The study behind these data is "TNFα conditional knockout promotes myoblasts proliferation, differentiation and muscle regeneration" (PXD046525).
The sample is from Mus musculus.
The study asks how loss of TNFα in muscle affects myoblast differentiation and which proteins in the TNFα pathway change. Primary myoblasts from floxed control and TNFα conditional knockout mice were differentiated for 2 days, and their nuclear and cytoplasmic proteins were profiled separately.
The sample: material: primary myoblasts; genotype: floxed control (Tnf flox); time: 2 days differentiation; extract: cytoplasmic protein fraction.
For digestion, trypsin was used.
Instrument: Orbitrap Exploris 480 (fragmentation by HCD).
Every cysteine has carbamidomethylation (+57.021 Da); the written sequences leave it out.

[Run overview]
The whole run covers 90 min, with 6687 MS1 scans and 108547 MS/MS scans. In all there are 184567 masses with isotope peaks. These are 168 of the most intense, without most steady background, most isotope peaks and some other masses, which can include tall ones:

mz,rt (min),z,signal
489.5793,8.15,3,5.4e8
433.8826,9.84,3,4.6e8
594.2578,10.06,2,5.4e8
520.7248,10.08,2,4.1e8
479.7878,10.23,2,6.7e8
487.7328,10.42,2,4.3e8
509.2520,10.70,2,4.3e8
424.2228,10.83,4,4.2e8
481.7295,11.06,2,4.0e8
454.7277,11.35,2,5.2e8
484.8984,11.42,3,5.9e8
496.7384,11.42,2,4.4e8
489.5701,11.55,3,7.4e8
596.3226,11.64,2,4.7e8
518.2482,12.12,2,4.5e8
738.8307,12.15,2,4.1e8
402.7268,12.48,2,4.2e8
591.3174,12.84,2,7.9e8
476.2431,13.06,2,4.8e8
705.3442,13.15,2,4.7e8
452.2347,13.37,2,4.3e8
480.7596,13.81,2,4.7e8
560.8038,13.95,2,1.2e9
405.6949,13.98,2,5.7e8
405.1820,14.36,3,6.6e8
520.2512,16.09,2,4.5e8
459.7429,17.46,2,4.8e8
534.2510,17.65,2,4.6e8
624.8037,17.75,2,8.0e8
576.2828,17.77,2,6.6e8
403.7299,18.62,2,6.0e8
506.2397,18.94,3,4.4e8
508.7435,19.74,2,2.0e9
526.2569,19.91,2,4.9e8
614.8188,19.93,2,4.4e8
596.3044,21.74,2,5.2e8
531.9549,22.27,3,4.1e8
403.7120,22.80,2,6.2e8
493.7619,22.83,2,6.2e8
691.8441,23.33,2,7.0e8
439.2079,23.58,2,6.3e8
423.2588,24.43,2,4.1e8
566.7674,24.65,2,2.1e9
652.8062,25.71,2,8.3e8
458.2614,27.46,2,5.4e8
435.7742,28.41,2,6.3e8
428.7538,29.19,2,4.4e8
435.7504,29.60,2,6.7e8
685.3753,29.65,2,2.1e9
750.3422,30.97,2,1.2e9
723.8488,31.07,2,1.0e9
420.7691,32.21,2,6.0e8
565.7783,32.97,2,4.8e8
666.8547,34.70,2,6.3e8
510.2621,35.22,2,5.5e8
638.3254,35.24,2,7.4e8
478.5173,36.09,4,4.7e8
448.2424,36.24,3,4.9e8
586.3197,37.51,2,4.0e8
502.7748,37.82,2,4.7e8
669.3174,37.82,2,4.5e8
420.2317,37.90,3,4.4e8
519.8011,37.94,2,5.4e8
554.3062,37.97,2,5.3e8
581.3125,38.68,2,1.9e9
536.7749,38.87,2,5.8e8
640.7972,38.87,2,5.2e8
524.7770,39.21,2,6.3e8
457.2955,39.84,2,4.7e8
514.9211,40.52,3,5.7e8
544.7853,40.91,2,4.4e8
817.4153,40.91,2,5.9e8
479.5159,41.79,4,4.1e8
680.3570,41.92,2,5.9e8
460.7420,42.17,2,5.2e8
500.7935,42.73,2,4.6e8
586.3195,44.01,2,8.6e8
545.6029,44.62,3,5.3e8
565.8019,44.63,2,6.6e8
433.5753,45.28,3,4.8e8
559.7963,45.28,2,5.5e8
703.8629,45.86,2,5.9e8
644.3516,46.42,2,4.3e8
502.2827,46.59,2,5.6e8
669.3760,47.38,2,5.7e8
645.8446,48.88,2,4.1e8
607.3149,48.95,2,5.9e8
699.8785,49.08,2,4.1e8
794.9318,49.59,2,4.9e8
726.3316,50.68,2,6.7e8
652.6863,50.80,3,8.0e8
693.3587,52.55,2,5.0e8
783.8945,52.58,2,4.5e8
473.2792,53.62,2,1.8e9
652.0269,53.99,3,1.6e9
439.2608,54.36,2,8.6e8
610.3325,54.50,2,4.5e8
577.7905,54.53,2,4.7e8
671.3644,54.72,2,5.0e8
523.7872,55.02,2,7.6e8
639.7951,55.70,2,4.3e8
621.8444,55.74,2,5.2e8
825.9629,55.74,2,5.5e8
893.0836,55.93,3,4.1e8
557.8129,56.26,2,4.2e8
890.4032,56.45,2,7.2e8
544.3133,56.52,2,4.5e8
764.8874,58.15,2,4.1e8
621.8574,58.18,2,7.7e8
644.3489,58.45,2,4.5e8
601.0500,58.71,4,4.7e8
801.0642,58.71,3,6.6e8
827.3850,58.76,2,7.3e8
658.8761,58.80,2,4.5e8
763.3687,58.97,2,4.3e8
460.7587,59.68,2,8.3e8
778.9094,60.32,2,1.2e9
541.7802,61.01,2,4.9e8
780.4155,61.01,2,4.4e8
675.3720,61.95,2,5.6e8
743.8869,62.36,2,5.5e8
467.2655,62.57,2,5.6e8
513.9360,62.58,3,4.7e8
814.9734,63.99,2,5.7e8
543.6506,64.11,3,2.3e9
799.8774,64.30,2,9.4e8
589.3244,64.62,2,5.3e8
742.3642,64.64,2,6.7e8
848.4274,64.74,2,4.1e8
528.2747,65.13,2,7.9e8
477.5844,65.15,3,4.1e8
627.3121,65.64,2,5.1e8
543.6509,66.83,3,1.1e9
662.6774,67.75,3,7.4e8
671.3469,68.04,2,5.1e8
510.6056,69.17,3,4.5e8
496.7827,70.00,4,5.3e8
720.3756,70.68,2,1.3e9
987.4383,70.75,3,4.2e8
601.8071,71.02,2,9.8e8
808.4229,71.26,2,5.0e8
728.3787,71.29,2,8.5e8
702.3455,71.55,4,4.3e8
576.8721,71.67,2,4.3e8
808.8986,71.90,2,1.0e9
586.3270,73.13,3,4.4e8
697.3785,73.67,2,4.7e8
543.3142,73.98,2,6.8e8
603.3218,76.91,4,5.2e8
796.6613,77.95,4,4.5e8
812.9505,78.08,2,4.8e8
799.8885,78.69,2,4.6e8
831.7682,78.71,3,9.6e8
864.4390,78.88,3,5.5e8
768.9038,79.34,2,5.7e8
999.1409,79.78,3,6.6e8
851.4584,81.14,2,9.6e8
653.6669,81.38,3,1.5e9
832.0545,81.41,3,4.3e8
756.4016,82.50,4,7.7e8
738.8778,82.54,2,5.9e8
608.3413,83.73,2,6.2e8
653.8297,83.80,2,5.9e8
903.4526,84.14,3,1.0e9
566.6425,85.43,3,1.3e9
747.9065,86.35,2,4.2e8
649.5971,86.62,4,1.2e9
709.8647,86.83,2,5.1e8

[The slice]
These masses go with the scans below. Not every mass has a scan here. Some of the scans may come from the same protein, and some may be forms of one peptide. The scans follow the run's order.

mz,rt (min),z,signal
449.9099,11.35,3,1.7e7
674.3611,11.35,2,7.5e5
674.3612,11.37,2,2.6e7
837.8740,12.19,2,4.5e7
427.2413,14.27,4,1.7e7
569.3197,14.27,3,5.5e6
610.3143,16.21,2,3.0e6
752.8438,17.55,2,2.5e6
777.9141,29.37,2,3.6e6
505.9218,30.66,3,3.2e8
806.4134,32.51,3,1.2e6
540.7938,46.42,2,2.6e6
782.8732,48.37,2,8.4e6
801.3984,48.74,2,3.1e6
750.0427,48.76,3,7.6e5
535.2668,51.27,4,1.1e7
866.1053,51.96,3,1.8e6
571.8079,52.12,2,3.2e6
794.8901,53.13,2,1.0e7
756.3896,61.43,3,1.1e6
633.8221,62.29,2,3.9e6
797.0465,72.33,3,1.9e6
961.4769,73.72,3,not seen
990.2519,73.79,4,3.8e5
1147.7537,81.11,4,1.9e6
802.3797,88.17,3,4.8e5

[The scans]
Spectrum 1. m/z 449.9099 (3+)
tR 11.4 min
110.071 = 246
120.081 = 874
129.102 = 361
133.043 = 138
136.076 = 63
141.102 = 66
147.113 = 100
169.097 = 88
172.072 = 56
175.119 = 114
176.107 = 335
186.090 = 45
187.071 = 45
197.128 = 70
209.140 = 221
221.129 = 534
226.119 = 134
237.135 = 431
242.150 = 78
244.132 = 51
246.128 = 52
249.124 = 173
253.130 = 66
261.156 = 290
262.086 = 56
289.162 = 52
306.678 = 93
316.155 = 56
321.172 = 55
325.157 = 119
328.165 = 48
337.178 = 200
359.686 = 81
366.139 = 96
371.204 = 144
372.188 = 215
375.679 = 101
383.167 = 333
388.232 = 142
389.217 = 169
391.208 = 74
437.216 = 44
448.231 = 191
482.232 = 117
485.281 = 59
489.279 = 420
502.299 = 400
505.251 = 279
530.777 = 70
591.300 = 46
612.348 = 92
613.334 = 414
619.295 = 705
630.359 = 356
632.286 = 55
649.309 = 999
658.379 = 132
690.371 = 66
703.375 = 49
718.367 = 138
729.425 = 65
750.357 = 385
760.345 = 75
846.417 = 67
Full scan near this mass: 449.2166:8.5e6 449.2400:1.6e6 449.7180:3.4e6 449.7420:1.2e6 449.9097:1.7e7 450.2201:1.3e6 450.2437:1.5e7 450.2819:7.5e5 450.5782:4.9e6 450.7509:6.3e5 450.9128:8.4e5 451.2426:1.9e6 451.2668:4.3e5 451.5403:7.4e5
Peak labels:
y1: 147.113
y2: 261.156
y3: 389.217
y4: 502.299
y5: 630.359
y6: 729.425
b2: 237.135
b4: 391.208
b5: 448.231
b6: 505.251
b6++: 253.130
b7: 619.295
b8: 718.367
b8++: 359.686
b9: 846.417
y1-H2O: 129.102
y2-NH3: 244.132
y3-H2O: 371.204
y3-NH3: 372.188
y5-NH3: 613.334
a2: 209.140
a7: 591.300
a8: 690.371
int GGG: 172.072
int PGGGN: 383.167
int PGGGNV: 482.232
Imm-H: 110.071
Candidate sequences:
1. HVPGGGNVQIQNK - almost certain, 99%

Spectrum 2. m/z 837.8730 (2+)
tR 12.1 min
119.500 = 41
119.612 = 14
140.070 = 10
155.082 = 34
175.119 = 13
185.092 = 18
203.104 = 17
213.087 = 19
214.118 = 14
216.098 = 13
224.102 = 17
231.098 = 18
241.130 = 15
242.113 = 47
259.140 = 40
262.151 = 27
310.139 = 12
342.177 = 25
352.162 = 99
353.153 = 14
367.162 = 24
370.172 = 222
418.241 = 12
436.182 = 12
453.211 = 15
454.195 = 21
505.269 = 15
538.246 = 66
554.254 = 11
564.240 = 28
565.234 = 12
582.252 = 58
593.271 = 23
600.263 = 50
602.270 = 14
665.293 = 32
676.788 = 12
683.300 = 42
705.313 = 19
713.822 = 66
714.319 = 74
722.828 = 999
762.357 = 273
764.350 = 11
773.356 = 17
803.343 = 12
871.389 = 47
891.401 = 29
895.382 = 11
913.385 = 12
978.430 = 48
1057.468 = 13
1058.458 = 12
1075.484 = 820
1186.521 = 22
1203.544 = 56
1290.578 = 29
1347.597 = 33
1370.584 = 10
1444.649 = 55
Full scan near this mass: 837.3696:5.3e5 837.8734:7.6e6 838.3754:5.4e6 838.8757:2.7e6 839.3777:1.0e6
Peak labels:
y1: 175.119
y2: 262.151
y4: 418.241
y5: 505.269
y7: 762.357
y8: 891.401
y9: 978.430
y10: 1075.484
y10++: 538.246
y11: 1203.544
y11++: 602.270
y12: 1290.578
y13: 1347.597
y14: 1444.649
y14++: 722.828
y15++: 773.356
b2: 231.098
b6: 600.263
b9: 913.385
y10-H2O: 1057.468
y10-NH3: 1058.458
y11-NH3: 1186.521
y11-H2O++: 593.271
y14-H2O++: 713.822
y14-NH3++: 714.319
y15-H2O++: 764.350
b2-H2O: 213.087
b3-H2O: 310.139
b4-H2O: 367.162
b5-H2O: 454.195
b6-H2O: 582.252
b9-H2O: 895.382
a2: 203.104
int PG: 155.082
int PS: 185.092
int SQ: 216.098
int PGS-H2O: 224.102
int PGS: 242.113
int PGSQ: 370.172
int PGSQPS: 554.254
Candidate sequences:
1. ETPGSQPSEPCSGVSR - almost certain, 99%

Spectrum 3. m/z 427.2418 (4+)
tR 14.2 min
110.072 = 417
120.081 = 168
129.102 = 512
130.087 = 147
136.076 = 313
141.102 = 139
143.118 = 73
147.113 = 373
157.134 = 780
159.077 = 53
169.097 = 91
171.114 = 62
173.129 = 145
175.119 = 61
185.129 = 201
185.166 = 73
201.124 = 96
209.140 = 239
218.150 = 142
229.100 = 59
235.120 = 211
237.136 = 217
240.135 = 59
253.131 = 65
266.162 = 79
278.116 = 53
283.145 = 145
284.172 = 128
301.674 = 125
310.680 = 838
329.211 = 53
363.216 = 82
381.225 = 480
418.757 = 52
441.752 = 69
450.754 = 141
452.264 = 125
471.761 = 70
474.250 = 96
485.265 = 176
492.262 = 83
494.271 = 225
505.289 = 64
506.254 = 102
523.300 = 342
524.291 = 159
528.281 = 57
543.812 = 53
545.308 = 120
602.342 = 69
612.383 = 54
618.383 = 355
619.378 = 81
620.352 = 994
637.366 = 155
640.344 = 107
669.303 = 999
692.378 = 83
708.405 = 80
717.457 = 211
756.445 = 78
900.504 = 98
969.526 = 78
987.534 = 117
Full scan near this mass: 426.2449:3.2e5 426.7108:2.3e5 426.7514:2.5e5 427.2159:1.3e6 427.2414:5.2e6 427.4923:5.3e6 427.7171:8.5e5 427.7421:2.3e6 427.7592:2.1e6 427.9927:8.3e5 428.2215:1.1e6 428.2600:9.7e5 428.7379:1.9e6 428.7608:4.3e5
Peak labels:
y1: 147.113
y2: 284.172
y3: 381.225
y4: 452.264
y5: 523.300
y6: 620.352
y6++: 310.680
b2++: 129.102
b7: 756.445
b9: 900.504
b9++: 450.754
b10: 987.534
b10++: 494.271
y1-NH3: 130.087
y2-H2O: 266.162
y3-H2O: 363.216
b9-H2O++: 441.752
b10-H2O: 969.526
b10-H2O++: 485.265
int PA-CO: 141.102
int LA-CO: 157.134
int AS: 159.077
int PA: 169.097
int SL-CO: 173.129
int LA: 185.129
int SL: 201.124
int PM: 229.100
int PH: 235.120
int PAA: 240.135
int PAAPH: 474.250
Imm-H: 110.072
Candidate sequences:
1. KKPMSLASGSVPAAPHK - almost certain, 99%

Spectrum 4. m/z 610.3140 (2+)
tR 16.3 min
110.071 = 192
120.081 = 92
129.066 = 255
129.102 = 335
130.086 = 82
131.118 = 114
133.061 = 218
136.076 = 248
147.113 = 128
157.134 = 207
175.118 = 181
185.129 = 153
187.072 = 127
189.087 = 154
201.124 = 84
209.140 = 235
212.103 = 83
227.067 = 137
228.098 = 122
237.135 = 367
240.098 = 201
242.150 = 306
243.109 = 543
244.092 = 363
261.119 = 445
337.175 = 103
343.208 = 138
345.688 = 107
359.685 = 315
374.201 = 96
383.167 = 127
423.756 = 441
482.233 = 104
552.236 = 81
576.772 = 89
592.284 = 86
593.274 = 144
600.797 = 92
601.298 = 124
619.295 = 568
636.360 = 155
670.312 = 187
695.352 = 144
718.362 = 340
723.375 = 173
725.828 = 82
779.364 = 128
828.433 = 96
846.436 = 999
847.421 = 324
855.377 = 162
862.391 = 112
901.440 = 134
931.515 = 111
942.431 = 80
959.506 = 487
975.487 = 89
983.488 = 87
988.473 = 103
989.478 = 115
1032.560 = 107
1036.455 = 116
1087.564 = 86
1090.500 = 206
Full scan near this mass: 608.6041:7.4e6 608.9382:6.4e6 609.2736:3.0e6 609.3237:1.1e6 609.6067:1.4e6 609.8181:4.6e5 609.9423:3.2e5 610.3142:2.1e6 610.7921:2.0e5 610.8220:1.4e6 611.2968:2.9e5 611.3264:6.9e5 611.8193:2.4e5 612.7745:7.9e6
Compared with scan 1, the neutral mass is about 128.09 Da lighter. Shared peaks include scan 1's b2, b7, b8 and b8++. Moved by the same mass: scan 1's y2 to 133.061 (y1 here), y3 to 261.119 (y2 here), y4 to 374.201 (y3 here).
Peak labels:
y1: 133.061
y2: 261.119
y3: 374.201
y10: 983.488
b2: 237.135
b7: 619.295
b8: 718.362
b8++: 359.685
b10: 959.506
b11: 1087.564
y2-H2O: 243.109
y2-NH3: 244.092
a2: 209.140
a10: 931.515
int PGG: 212.103
int PGGGN: 383.167
int PGGGNV: 482.233
Imm-H: 110.071
Candidate sequences:
1. HVPGGGNVQIQN - almost certain, 99%

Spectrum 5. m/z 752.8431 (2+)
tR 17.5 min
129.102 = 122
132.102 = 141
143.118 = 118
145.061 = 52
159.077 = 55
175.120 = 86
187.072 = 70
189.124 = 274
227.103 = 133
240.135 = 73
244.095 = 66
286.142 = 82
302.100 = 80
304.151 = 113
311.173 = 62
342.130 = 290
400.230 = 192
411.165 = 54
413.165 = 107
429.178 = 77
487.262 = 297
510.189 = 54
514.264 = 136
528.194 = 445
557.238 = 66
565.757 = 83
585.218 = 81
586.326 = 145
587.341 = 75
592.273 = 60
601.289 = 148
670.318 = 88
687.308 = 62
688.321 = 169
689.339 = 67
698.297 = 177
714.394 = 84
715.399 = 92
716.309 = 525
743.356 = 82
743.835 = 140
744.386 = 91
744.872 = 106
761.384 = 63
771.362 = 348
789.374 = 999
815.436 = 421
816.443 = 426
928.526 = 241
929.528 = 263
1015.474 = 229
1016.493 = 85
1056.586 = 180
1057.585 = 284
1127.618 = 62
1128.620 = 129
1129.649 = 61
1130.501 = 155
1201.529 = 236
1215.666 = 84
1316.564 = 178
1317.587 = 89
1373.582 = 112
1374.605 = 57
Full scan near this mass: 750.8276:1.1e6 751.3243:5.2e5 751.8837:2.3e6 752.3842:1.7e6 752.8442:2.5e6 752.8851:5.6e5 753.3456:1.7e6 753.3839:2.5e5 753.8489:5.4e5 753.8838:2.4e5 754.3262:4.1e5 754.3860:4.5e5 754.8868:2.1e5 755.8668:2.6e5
Peak labels:
y1: 132.102
y2: 189.124
y3: 304.151
y7: 716.309
b6: 514.264
b7: 601.289
b8: 688.321
b9: 789.374
b11: 1015.474
b12: 1130.501
b12++: 565.757
b13: 1201.529
b14: 1316.564
b15: 1373.582
y3-H2O: 286.142
y7-H2O: 698.297
b3-H2O: 311.173
b8-H2O: 670.318
b9-H2O: 771.362
b12-NH3++: 557.238
b13-H2O++: 592.273
a9: 761.384
parent-H2O++: 743.835
int AS: 159.077
int EG: 187.072
int PE: 227.103
int EGG: 244.095
int DAD: 302.100
int PED: 342.130
int PEDA: 413.165
int PEDAD: 528.194
int PEDADG: 585.218
Candidate sequences:
1. KAEGGASSTPEDADGI - almost certain, 99%
Likely interfering peptide: GSGSSAQITQVSPQR, charge 2, m/z 751.88; its peaks: b2 145.061, y1 175.120, y3 400.230, y4 487.262, y6 714.394, y7 815.436, y8 928.526, y9 1056.586, y10 1127.618

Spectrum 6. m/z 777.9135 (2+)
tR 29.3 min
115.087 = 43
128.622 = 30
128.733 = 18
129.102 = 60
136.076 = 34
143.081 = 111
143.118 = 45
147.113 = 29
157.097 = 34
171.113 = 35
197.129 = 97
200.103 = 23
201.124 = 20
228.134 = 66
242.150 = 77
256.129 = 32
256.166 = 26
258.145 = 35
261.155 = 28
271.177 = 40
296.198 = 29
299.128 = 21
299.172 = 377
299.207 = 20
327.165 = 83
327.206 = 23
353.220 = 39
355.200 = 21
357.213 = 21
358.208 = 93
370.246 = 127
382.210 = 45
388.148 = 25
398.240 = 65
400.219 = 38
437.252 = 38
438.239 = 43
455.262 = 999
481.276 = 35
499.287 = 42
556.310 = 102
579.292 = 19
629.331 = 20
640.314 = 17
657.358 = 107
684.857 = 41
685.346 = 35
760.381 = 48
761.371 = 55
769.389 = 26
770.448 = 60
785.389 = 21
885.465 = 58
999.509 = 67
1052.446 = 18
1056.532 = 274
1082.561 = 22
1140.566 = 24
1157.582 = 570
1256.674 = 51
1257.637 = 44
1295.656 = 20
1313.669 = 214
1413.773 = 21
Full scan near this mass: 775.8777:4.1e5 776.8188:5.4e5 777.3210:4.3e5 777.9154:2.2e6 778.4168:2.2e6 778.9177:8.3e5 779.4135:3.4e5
Peak labels:
y1: 147.113
y2: 261.155
y3: 358.208
y4: 455.262
y6: 657.358
y7: 770.448
y8: 885.465
y10: 1056.532
y11: 1157.582
y11++: 579.292
y13: 1313.669
b2: 143.081
b3: 242.150
b4: 299.172
b5: 398.240
b6: 499.287
b7: 556.310
b11: 999.509
y1-H2O: 129.102
y4-H2O: 437.252
y4-NH3: 438.239
y13-H2O: 1295.656
b6-H2O: 481.276
a2: 115.087
a4: 271.177
a5: 370.246
parent-NH3++: 769.389
int AV-CO: 143.118
int VG: 157.097
int AV: 171.113
int VT: 201.124
int AVG: 228.134
int VGV: 256.166
int GVT: 258.145
int VGVT: 357.213
int TGND: 388.148
Candidate sequences:
1. AAVGVTGNDITTPPNK - almost certain, 99%

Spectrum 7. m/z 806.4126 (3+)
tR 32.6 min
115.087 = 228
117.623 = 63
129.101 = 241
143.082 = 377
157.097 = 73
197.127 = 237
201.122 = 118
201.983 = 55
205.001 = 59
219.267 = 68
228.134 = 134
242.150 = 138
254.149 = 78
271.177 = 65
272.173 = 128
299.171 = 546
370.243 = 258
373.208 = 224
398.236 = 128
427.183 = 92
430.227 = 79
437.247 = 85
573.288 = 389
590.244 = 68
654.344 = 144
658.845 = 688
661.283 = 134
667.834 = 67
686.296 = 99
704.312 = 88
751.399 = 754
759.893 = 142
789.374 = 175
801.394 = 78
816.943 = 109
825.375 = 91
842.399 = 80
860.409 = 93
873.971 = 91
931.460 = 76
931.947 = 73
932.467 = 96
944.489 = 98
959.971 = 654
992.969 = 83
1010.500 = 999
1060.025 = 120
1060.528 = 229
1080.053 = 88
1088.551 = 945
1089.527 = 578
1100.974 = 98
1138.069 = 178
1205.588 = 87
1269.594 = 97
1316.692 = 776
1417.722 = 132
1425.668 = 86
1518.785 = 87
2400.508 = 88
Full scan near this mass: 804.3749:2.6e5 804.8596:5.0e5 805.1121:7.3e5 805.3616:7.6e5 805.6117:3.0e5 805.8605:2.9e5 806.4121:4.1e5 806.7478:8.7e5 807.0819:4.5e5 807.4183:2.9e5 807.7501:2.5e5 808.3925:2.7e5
Relative to scan 6, the neutral mass is about 862.40 Da heavier. Recurring here: scan 6's b2, b3, b4 and b5. Shifted by that mass, divided by the ion's charge: scan 6's y11++ to 1010.500 (y19++ here).
Peak labels:
y3: 373.208
y6: 654.344
y7: 751.399
y12: 1316.692
y12++: 658.845
y13: 1417.722
y14: 1518.785
y14++: 759.893
y17++: 931.460
y18++: 959.971
y19++: 1010.500
y20++: 1060.025
y21++: 1088.551
y22++: 1138.069
b2: 143.082
b3: 242.150
b4: 299.171
b5: 398.236
y1-H2O: 129.101
a2: 115.087
a4: 271.177
a5: 370.243
int VG: 157.097
int VT: 201.122
int AVG: 228.134
int PPNK: 437.247
y20++ M+1: 1060.528
Candidate sequences:
1. AAVGVTGN(+0.98)DITTPPNKEPPPSPEK - highly likely, 95%

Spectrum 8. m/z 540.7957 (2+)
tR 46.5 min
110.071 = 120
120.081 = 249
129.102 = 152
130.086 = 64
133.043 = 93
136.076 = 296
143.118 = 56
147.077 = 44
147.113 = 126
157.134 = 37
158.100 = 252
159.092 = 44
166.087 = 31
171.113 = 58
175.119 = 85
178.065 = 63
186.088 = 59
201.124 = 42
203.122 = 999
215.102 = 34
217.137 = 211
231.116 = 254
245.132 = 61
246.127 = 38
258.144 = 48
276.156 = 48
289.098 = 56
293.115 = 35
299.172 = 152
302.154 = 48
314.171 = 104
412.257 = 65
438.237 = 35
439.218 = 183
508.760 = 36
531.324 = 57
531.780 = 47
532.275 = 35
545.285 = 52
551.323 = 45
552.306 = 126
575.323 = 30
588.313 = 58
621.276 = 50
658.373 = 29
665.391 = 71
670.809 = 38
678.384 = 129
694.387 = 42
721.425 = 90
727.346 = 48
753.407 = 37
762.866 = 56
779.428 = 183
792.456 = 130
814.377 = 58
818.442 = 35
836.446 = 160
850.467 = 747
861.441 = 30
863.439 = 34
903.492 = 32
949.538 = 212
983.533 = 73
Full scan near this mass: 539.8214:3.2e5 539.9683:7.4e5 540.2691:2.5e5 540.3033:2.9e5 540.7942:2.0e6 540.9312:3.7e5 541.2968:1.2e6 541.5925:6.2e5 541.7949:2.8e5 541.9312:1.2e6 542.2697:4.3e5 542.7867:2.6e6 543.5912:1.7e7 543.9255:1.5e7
Peak labels:
y1: 147.113
y2: 276.156
y3: 439.218
y4: 552.306
y5: 665.391
y6: 779.428
y7: 850.467
y8: 949.538
b2: 231.116
b3: 302.154
y1-H2O: 129.102
y1-NH3: 130.086
y2-H2O: 258.144
a2: 203.122
parent-H2O++: 531.780
parent-NH3++: 532.275
int VA-CO: 143.118
int VA: 171.113
int AN: 186.088
int YE: 293.115
int ANL: 299.172
int ANLL: 412.257
Imm-Y: 136.076
Candidate sequences:
1. MVANLLYEK - highly likely, 90%

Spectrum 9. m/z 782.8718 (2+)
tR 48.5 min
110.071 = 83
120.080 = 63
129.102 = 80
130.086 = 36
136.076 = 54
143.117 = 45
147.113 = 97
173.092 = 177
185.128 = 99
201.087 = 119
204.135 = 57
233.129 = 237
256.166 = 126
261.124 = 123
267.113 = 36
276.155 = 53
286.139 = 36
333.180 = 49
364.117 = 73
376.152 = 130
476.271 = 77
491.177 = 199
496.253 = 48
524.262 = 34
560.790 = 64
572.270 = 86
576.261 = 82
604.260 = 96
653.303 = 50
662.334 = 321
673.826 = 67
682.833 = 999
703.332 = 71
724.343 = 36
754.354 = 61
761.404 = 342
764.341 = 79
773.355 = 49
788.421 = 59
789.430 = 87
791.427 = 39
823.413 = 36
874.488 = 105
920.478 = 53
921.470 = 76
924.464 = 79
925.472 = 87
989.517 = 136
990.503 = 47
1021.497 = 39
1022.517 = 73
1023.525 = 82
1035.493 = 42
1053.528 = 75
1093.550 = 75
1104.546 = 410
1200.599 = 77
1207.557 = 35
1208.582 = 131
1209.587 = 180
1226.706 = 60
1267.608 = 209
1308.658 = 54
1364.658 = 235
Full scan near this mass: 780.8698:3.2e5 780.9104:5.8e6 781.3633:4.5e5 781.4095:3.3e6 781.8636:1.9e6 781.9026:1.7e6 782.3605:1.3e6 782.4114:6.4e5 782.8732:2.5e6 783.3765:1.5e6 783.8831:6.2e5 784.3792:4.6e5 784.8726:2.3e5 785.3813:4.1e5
Peak labels:
y1: 147.113
y2: 276.155
y4: 476.271
y6: 662.334
y7: 761.404
y8: 874.488
y9: 989.517
y10: 1104.546
y11: 1267.608
y12: 1364.658
y12++: 682.833
b2: 201.087
y1-H2O: 129.102
y1-NH3: 130.086
y12-H2O++: 673.826
a2: 173.092
int PY-CO: 233.129
int PY: 261.124
int VGE: 286.139
int PYD: 376.152
int PYDD: 491.177
int PYDDI: 604.260
int PYDDIV: 703.332
Imm-Y: 136.076
Candidate sequences:
1. AEPYDDIVGETVEK - almost certain, 99%

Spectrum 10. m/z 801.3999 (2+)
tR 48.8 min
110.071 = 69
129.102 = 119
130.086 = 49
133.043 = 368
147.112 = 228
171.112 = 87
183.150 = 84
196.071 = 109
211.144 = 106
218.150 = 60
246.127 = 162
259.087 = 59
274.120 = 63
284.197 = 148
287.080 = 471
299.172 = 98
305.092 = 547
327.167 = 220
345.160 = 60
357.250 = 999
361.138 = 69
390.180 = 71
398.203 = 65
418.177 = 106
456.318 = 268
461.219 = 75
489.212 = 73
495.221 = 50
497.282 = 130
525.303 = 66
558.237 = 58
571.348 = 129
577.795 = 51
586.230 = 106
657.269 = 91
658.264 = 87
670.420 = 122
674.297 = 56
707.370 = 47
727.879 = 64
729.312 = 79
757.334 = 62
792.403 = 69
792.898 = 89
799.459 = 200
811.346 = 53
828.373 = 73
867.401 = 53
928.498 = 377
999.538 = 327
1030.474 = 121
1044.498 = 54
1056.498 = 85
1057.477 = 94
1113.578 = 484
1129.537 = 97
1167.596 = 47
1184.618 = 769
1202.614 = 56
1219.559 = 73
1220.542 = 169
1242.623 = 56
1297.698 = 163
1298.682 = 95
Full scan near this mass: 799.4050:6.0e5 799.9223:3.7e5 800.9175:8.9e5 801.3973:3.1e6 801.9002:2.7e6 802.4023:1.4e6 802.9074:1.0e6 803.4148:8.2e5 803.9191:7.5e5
Peak labels:
y1: 147.112
y3: 357.250
y4: 456.318
y5: 571.348
y6: 670.420
y7: 799.459
y8: 928.498
y9: 999.538
y10: 1113.578
y11: 1184.618
y12: 1297.698
b3: 305.092
b4: 418.177
b5: 489.212
b7: 674.297
y1-H2O: 129.102
y1-NH3: 130.086
y11-NH3: 1167.596
b3-H2O: 287.080
b6-NH3: 586.230
b7-NH3: 657.269
a4: 390.180
a5: 461.219
int PI-CO: 183.150
int PI: 211.144
int CI-CO: 246.127
int CI: 274.120
int IAN: 299.172
int CIA: 345.160
Imm-C(cam): 133.043
Candidate sequences:
1. GSCIANAEEVDVPIK - almost certain, 99%

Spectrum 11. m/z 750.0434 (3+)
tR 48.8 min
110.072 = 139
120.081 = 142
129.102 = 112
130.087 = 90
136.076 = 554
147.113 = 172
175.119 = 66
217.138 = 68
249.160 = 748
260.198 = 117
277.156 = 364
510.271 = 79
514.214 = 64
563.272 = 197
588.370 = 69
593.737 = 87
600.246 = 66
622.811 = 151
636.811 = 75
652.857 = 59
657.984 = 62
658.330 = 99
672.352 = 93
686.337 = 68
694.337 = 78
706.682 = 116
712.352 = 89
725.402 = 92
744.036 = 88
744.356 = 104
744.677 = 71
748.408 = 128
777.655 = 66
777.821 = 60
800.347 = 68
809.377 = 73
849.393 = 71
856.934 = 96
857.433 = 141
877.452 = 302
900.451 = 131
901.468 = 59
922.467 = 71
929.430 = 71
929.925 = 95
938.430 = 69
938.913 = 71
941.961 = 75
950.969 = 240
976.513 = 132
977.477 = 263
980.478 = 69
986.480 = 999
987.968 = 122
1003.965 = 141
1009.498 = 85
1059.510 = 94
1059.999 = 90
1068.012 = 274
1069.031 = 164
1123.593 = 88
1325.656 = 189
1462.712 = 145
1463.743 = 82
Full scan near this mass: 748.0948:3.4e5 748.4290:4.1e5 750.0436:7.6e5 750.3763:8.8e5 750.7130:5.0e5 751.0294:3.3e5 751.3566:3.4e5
Peak labels:
y1: 147.113
y2: 260.198
y5: 588.370
y6: 748.408
y7: 877.452
y8: 976.513
y9: 1123.593
y11: 1325.656
y12: 1462.712
y14++: 856.934
y15++: 900.451
y16++: 950.969
y17++: 986.480
y18++: 1068.012
y18+++: 712.352
b2: 277.156
b10++: 563.272
b11++: 636.811
b12++: 686.337
b16++: 938.430
y1-H2O: 129.102
y1-NH3: 130.087
y16-H2O++: 941.961
y17-H2O++: 977.477
y18-NH3++: 1059.510
b16-H2O++: 929.430
b16-NH3++: 929.925
a2: 249.160
parent-H2O+++: 744.036
parent-NH3+++: 744.356
Imm-H: 110.072
Imm-F: 120.081
Imm-Y: 136.076
y14++ M+1: 857.433
Candidate sequences:
1. LYATSHLHSDFVECQSILK - almost certain, 99%

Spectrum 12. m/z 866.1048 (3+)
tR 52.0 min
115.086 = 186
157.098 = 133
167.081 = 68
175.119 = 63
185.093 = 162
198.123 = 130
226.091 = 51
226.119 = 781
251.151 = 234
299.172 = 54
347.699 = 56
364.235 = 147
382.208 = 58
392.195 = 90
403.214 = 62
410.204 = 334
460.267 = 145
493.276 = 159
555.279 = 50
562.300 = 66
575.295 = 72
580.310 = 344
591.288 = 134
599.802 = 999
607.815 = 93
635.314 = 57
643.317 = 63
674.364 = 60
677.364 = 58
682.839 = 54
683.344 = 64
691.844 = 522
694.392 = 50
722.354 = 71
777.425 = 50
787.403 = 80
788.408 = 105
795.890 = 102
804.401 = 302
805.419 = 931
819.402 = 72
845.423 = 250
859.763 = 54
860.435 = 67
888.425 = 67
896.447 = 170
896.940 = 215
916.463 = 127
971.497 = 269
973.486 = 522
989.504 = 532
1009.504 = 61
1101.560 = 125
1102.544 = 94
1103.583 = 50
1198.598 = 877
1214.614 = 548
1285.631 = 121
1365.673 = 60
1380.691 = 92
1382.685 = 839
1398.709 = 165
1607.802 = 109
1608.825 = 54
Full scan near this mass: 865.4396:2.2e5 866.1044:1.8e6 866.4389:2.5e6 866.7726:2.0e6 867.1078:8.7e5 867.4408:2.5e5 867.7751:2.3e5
Peak labels:
y1: 175.119
y3: 460.267
y4: 575.295
y5: 674.364
y6: 788.408
y7: 845.423
y8: 916.463
y9: 973.486
y11: 1198.598
y11++: 599.802
y12: 1285.631
y12++: 643.317
y13: 1382.685
y13++: 691.844
y15: 1607.802
y15++: 804.401
y17++: 896.447
b2: 251.151
b3: 364.235
b4: 493.276
b5: 580.310
b6: 677.364
b7: 805.419
b7++: 403.214
b9: 989.504
b11: 1214.614
b11++: 607.815
b13: 1398.709
y11-NH3++: 591.288
y13-H2O++: 682.839
y15-NH3++: 795.890
b5-H2O: 562.300
b7-H2O: 787.403
b9-H2O: 971.497
b13-H2O: 1380.691
a7: 777.425
parent-NH3+++: 860.435
int SP-CO: 157.098
int SP-H2O: 167.081
int SP: 185.093
int PQ-CO: 198.123
int PQ: 226.119
int SPQP: 410.204
int PQPSPQ: 635.314
y13-H2O++ M+1: 683.344
y17++ M+1: 896.940
Candidate sequences:
1. LHLESPQPSPQPSPQGAGNVDVWR - almost certain, 99%

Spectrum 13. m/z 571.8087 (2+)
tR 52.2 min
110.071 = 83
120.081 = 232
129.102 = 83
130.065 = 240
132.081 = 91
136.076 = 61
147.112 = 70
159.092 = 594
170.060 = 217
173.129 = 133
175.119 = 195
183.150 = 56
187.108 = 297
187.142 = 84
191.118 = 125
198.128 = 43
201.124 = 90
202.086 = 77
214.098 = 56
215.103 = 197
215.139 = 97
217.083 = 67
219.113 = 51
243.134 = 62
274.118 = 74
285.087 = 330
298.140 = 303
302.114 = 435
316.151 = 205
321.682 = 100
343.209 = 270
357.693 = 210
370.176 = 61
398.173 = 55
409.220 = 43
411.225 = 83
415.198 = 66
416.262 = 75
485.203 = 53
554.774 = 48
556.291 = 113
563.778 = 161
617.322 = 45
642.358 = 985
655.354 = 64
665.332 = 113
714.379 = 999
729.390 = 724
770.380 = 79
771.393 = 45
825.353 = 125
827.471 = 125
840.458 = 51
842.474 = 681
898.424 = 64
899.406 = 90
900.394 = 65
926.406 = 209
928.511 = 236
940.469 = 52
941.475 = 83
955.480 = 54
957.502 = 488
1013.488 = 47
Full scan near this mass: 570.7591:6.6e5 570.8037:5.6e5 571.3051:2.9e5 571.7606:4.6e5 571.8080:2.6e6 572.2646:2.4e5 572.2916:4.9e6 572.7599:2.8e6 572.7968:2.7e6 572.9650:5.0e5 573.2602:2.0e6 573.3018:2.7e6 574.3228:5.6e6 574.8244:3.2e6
Peak labels:
y1: 175.119
y5: 617.322
y6: 714.379
y6++: 357.693
y7: 827.471
y8: 928.511
b2: 215.103
b3: 316.151
b3-H2O: 298.140
b4-H2O: 411.225
a2: 187.108
Candidate sequences:
1. DVTLPLEAER - almost certain, 99%

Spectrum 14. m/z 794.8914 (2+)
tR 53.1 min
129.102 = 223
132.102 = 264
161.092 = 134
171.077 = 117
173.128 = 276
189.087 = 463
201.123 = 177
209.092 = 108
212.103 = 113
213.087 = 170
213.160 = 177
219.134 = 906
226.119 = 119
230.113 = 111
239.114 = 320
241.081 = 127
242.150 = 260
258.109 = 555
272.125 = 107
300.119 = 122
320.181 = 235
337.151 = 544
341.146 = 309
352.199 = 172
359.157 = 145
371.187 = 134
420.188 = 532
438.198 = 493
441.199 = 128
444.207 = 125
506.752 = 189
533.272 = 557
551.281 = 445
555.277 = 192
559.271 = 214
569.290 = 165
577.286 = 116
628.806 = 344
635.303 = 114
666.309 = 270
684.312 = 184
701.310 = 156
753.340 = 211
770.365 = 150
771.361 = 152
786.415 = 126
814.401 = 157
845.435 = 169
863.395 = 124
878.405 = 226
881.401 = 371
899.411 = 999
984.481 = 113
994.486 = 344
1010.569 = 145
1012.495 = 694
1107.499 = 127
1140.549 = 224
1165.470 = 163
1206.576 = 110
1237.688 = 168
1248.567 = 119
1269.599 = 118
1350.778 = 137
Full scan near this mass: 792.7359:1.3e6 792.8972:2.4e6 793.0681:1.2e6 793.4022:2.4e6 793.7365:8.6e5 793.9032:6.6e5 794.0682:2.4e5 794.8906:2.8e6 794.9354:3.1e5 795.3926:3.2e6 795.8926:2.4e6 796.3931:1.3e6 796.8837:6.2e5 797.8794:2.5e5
Peak labels:
y1: 132.102
y2: 219.134
y3: 320.181
y5: 577.286
b5: 569.290
b6: 684.312
b7: 771.361
b8: 899.411
b9: 1012.495
b10: 1140.549
b11: 1269.599
y2-H2O: 201.123
y5-H2O: 559.271
b2-H2O: 209.092
b3-H2O: 337.151
b4-H2O: 438.198
b5-H2O: 551.281
b6-H2O: 666.309
b7-H2O: 753.340
b8-H2O: 881.401
b9-H2O: 994.486
int TS-CO: 161.092
int TS-H2O: 171.077
int TS: 189.087
int QT-H2O: 212.103
int PQ: 226.119
int QT: 230.113
int QI: 242.150
int QE: 258.109
int QET-H2O: 341.146
int QET: 359.157
int LDSQ: 444.207
int PQTLD: 555.277
Candidate sequences:
1. EPQTLDSQIQETSI - almost certain, 99%

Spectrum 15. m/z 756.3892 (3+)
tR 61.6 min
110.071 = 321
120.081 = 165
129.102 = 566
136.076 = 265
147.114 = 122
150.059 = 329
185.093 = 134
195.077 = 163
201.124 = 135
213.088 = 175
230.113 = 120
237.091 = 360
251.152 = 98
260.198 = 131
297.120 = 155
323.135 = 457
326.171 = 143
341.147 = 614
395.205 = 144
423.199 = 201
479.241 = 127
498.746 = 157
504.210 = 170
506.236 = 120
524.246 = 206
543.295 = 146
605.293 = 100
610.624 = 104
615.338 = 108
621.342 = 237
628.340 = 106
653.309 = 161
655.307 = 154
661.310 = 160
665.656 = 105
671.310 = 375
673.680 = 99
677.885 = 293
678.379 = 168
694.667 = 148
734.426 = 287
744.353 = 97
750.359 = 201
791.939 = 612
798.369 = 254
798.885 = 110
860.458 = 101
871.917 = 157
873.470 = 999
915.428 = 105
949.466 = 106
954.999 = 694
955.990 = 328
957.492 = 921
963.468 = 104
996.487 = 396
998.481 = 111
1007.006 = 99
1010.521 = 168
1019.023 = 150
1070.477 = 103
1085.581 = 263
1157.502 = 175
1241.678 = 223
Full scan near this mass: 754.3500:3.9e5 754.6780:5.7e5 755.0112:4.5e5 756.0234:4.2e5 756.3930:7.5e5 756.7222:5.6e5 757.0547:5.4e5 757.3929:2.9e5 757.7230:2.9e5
Peak labels:
y1: 147.114
y2: 260.198
y5: 615.338
y9: 957.492
y9++: 479.241
y10: 1085.581
y10++: 543.295
y12: 1241.678
y12++: 621.342
y13++: 677.885
y14++: 734.426
y15++: 791.939
y16++: 873.470
y17++: 954.999
y18++: 1019.023
y1-H2O: 129.102
y18-NH3++: 1010.521
b2-H2O: 213.088
b3-H2O: 341.147
b4-H2O: 504.210
int PS: 185.093
int TQ: 230.113
Imm-Y: 136.076
Candidate sequences:
1. ETQYYDILGVKPSASPEEIK - almost certain, 99%

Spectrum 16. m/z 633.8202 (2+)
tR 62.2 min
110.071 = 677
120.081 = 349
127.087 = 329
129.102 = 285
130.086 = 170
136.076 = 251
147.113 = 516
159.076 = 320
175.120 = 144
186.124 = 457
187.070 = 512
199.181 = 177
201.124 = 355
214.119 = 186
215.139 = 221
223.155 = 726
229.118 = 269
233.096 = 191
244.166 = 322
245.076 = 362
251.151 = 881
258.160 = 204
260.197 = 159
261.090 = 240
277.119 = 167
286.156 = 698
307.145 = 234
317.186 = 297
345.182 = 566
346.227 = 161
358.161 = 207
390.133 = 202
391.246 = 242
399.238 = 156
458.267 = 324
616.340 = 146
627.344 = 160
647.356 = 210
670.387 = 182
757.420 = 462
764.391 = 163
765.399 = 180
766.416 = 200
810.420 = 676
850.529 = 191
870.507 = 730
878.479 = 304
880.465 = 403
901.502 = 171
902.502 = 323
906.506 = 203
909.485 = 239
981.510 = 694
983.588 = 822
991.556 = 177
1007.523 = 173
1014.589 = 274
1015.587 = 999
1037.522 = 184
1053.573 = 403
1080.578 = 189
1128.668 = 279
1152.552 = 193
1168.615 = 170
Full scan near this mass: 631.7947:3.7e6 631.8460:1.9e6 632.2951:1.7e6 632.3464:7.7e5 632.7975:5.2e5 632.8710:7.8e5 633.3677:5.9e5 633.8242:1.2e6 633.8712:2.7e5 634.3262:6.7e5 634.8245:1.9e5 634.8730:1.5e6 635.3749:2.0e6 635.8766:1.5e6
Peak labels:
y1: 147.113
y2: 307.145
y5: 647.356
y6: 810.420
y7: 909.485
b2: 245.076
b3: 358.161
y1-H2O: 129.102
y1-NH3: 130.086
Imm-Y: 136.076
Candidate sequences:
1. EDLVYNIICK - highly likely, 90%

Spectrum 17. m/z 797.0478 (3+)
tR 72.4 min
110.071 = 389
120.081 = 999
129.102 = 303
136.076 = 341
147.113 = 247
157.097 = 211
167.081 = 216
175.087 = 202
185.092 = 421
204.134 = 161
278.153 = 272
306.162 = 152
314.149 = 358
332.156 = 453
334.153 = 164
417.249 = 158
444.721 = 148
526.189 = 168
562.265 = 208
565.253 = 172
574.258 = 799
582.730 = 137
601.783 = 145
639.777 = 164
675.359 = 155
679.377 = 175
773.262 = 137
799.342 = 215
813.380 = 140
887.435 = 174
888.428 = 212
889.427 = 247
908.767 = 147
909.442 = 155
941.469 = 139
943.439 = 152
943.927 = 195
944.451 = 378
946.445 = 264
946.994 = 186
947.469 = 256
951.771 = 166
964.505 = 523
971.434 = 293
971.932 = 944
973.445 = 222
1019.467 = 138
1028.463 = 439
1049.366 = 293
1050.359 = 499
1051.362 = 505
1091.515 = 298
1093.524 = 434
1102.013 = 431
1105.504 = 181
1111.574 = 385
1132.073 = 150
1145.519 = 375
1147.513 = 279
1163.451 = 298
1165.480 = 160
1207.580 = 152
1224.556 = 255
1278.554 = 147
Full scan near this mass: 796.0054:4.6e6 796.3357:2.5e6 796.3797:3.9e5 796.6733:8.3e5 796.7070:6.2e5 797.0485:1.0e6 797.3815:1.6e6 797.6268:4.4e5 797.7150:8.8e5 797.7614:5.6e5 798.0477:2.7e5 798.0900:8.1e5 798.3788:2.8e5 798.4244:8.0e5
Peak labels:
y1: 147.113
y2: 204.134
y6: 679.377
y9: 964.505
y10: 1111.574
y20++: 1019.467
b12: 1147.513
b12++: 574.258
b13: 1278.554
b13++: 639.777
b16++: 799.342
y1-H2O: 129.102
y9-NH3: 947.469
y16-H2O++: 813.380
b12-H2O++: 565.253
Imm-H: 110.071
Imm-F: 120.081
Candidate sequences:
1. HTIHIGSGGGDDMFGDISFLQGK - highly likely, 90%

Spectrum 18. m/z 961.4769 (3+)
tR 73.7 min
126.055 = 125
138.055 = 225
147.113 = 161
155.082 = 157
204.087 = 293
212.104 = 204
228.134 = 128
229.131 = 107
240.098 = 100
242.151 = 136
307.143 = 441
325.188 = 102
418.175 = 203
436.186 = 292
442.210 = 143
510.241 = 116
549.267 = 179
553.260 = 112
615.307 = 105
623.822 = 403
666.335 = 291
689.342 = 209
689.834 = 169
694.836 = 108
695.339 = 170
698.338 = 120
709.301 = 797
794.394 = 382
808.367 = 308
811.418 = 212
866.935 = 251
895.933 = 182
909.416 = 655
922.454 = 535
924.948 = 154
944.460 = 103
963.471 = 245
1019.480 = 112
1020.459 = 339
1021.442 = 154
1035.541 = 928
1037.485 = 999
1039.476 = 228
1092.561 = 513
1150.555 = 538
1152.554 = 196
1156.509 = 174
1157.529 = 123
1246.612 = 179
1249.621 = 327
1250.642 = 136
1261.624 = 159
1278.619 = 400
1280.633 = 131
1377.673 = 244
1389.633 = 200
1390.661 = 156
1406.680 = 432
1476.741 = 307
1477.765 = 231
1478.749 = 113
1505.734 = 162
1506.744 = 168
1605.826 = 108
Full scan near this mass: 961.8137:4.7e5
Peak labels:
y1: 147.113
y2: 307.143
y3: 436.186
y4: 549.267
y5: 709.301
y6: 808.367
y7: 909.416
y8: 1037.485
y9: 1150.555
y10: 1278.619
y11: 1406.680
y12: 1505.734
y15++: 895.933
b5: 553.260
b6: 666.335
b7: 794.394
b8: 922.454
b9: 1035.541
b10: 1092.561
b12++: 623.822
b13: 1377.673
b13++: 689.342
b14: 1476.741
b16++: 866.935
y3-H2O: 418.175
y8-NH3: 1020.459
y8-H2O++: 510.241
y11-NH3: 1389.633
y11-H2O++: 694.836
b12-NH3++: 615.307
int GP: 155.082
int GPG: 212.104
int QV: 228.134
int IQ: 242.151
int IGPG: 325.188
y11-H2O++ M+1: 695.339
y12 M+1: 1506.744
Candidate sequences:
1. GMQVHIQQIGPGMVQQIQTVCIECK - almost certain, 99%

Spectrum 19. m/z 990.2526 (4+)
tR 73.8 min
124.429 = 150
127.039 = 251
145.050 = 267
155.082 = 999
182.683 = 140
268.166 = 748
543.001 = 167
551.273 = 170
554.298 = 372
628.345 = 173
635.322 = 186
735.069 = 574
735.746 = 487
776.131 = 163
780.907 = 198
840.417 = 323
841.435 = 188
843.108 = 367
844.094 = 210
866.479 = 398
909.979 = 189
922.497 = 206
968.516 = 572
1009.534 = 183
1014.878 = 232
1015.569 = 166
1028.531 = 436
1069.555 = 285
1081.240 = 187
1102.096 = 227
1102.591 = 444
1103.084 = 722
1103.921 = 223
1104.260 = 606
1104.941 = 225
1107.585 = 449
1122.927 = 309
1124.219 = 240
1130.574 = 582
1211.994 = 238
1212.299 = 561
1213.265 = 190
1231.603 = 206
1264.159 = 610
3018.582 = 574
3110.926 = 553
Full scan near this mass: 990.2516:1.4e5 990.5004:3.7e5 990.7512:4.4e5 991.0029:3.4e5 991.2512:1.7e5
Peak labels: none made
Candidate sequences: none found

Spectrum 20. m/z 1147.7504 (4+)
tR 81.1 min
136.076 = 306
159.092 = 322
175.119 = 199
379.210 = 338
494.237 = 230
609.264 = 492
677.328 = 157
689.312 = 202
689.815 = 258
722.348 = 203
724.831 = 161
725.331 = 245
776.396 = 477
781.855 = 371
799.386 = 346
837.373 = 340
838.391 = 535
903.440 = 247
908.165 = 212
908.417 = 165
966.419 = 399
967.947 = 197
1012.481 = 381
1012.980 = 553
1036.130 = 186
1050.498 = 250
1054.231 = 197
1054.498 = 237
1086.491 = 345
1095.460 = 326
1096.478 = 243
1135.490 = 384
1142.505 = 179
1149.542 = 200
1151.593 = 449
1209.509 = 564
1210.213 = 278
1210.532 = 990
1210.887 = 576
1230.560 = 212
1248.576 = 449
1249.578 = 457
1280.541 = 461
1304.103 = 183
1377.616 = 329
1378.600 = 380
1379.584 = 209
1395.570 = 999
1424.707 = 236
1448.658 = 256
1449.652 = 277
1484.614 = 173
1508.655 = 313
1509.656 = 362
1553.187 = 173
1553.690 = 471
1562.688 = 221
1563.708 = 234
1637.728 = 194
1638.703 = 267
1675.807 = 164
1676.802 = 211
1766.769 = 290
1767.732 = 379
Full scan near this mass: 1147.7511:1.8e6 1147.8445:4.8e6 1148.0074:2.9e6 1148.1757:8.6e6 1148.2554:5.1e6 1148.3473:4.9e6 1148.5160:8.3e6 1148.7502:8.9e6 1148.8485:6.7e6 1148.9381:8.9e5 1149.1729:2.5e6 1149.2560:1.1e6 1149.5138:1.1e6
Peak labels:
y1: 175.119
y6: 799.386
y17++: 1012.481
y26++: 1553.187
y13-H2O: 1553.690
y27-NH3++: 1637.728
Imm-Y: 136.076
Imm-W: 159.092
y17++ M+1: 1012.980
Candidate sequences:
1. VDYPDYQSSQNWPEDASFCFQPQQVLDTDQAEPFNEHR - about even, 60%
2. none of these - about even, 40%
Likely interfering peptide: KADYQAVDDEIEANIEEIDANEEDIDDGFR, charge 3, m/z 1147.85; its peaks: y3 379.210, y4 494.237, y5 609.264, b6 677.328, y6 722.348, b7 776.396, y7 837.373, y8 966.419, y9 1095.460, b10 1135.490, y10 1209.509, b11 1248.576, y11 1280.541, b12 1377.616, y12 1395.570, b13 1448.658, y13 1508.655, b14 1562.688

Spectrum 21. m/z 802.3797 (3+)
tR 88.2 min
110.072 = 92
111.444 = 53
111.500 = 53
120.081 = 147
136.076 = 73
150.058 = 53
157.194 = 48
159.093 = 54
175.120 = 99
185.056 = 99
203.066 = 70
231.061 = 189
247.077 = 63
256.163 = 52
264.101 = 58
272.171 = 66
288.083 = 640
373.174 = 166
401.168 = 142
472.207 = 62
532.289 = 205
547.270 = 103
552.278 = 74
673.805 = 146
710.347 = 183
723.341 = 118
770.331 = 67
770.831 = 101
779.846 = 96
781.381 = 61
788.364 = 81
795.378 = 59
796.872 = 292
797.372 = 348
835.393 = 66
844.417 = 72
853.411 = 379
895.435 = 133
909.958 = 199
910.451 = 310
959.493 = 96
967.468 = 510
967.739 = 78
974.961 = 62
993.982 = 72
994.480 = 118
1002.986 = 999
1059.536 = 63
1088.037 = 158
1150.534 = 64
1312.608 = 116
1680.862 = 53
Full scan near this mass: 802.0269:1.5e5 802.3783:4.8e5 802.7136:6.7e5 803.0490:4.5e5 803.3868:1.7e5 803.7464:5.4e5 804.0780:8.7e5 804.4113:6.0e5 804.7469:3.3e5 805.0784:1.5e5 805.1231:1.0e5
Peak labels: none made
Candidate sequences: no confident match

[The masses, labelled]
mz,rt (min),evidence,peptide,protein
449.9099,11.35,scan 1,HVPGGGNVQIQNK,Map4
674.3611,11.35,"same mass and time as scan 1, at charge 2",HVPGGGNVQIQNK,Map4
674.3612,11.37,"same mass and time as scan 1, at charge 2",HVPGGGNVQIQNK,Map4
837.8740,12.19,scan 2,ETPGSQPSEPCSGVSR,Map4
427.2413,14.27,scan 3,KKPMSLASGSVPAAPHK,Map4
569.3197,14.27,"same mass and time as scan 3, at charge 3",KKPMSLASGSVPAAPHK,Map4
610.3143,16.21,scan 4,HVPGGGNVQIQN,Map4
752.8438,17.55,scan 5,KAEGGASSTPEDADGI,Rnf113a2
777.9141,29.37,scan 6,AAVGVTGNDITTPPNK,Map4
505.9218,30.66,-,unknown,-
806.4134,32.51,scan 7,AAVGVTGN(+0.98)DITTPPNKEPPPSPEK,Map4
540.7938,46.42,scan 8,MVANLLYEK,Psmb3
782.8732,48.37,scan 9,AEPYDDIVGETVEK,Map4
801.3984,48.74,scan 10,GSCIANAEEVDVPIK,Ephb2
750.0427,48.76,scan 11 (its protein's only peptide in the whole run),LYATSHLHSDFVECQSILK,Trpc4ap (rests on one peptide)
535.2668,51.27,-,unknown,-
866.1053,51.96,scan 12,LHLESPQPSPQPSPQGAGNVDVWR,Cdc42ep2
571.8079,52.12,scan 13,DVTLPLEAER,Map4
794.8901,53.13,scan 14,EPQTLDSQIQETSI,Map4
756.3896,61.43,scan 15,ETQYYDILGVKPSASPEEIK,Dnaja4
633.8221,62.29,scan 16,EDLVYNIICK,Ephb2
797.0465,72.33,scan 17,HTIHIGSGGGDDMFGDISFLQGK,Cdc42ep2
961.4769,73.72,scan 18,GMQVHIQQIGPGMVQQIQTVCIECK,Dnaja4
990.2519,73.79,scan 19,unknown,-
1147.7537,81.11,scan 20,VDYPDYQSSQNWPEDASFCFQPQQVLDTDQAEPFNEHR (uncertain),"Map4, if the peptide is right"
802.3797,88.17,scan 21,unknown,-

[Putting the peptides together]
- Scans 1, 2, 3, 4, 6, 7, 9, 13 and 14: 9 peptides of Microtubule-associated protein 4 (Map4, P27546). These scans cover residues 31-44, 431-440, 626-641, 647-670, 709-725, 989-1001 and 1112-1125 of its 1125 residues. Scan 20 may belong here too.
- Scans 10 and 16: 2 peptides of Ephrin type-B receptor 2 (Ephb2, P54763). These scans cover residues 224-238 and 354-363 of its 986 residues.
- Scans 12 and 17: 2 peptides of Cdc42 effector protein 2 (Cdc42ep2, Q8JZX9). These scans cover residues 39-61 and 133-156 of its 214 residues.
- Scans 15 and 18: 2 peptides of DnaJ homolog subfamily A member 4 (Dnaja4, Q9JMC3). These scans cover residues 4-23 and 158-182 of its 397 residues.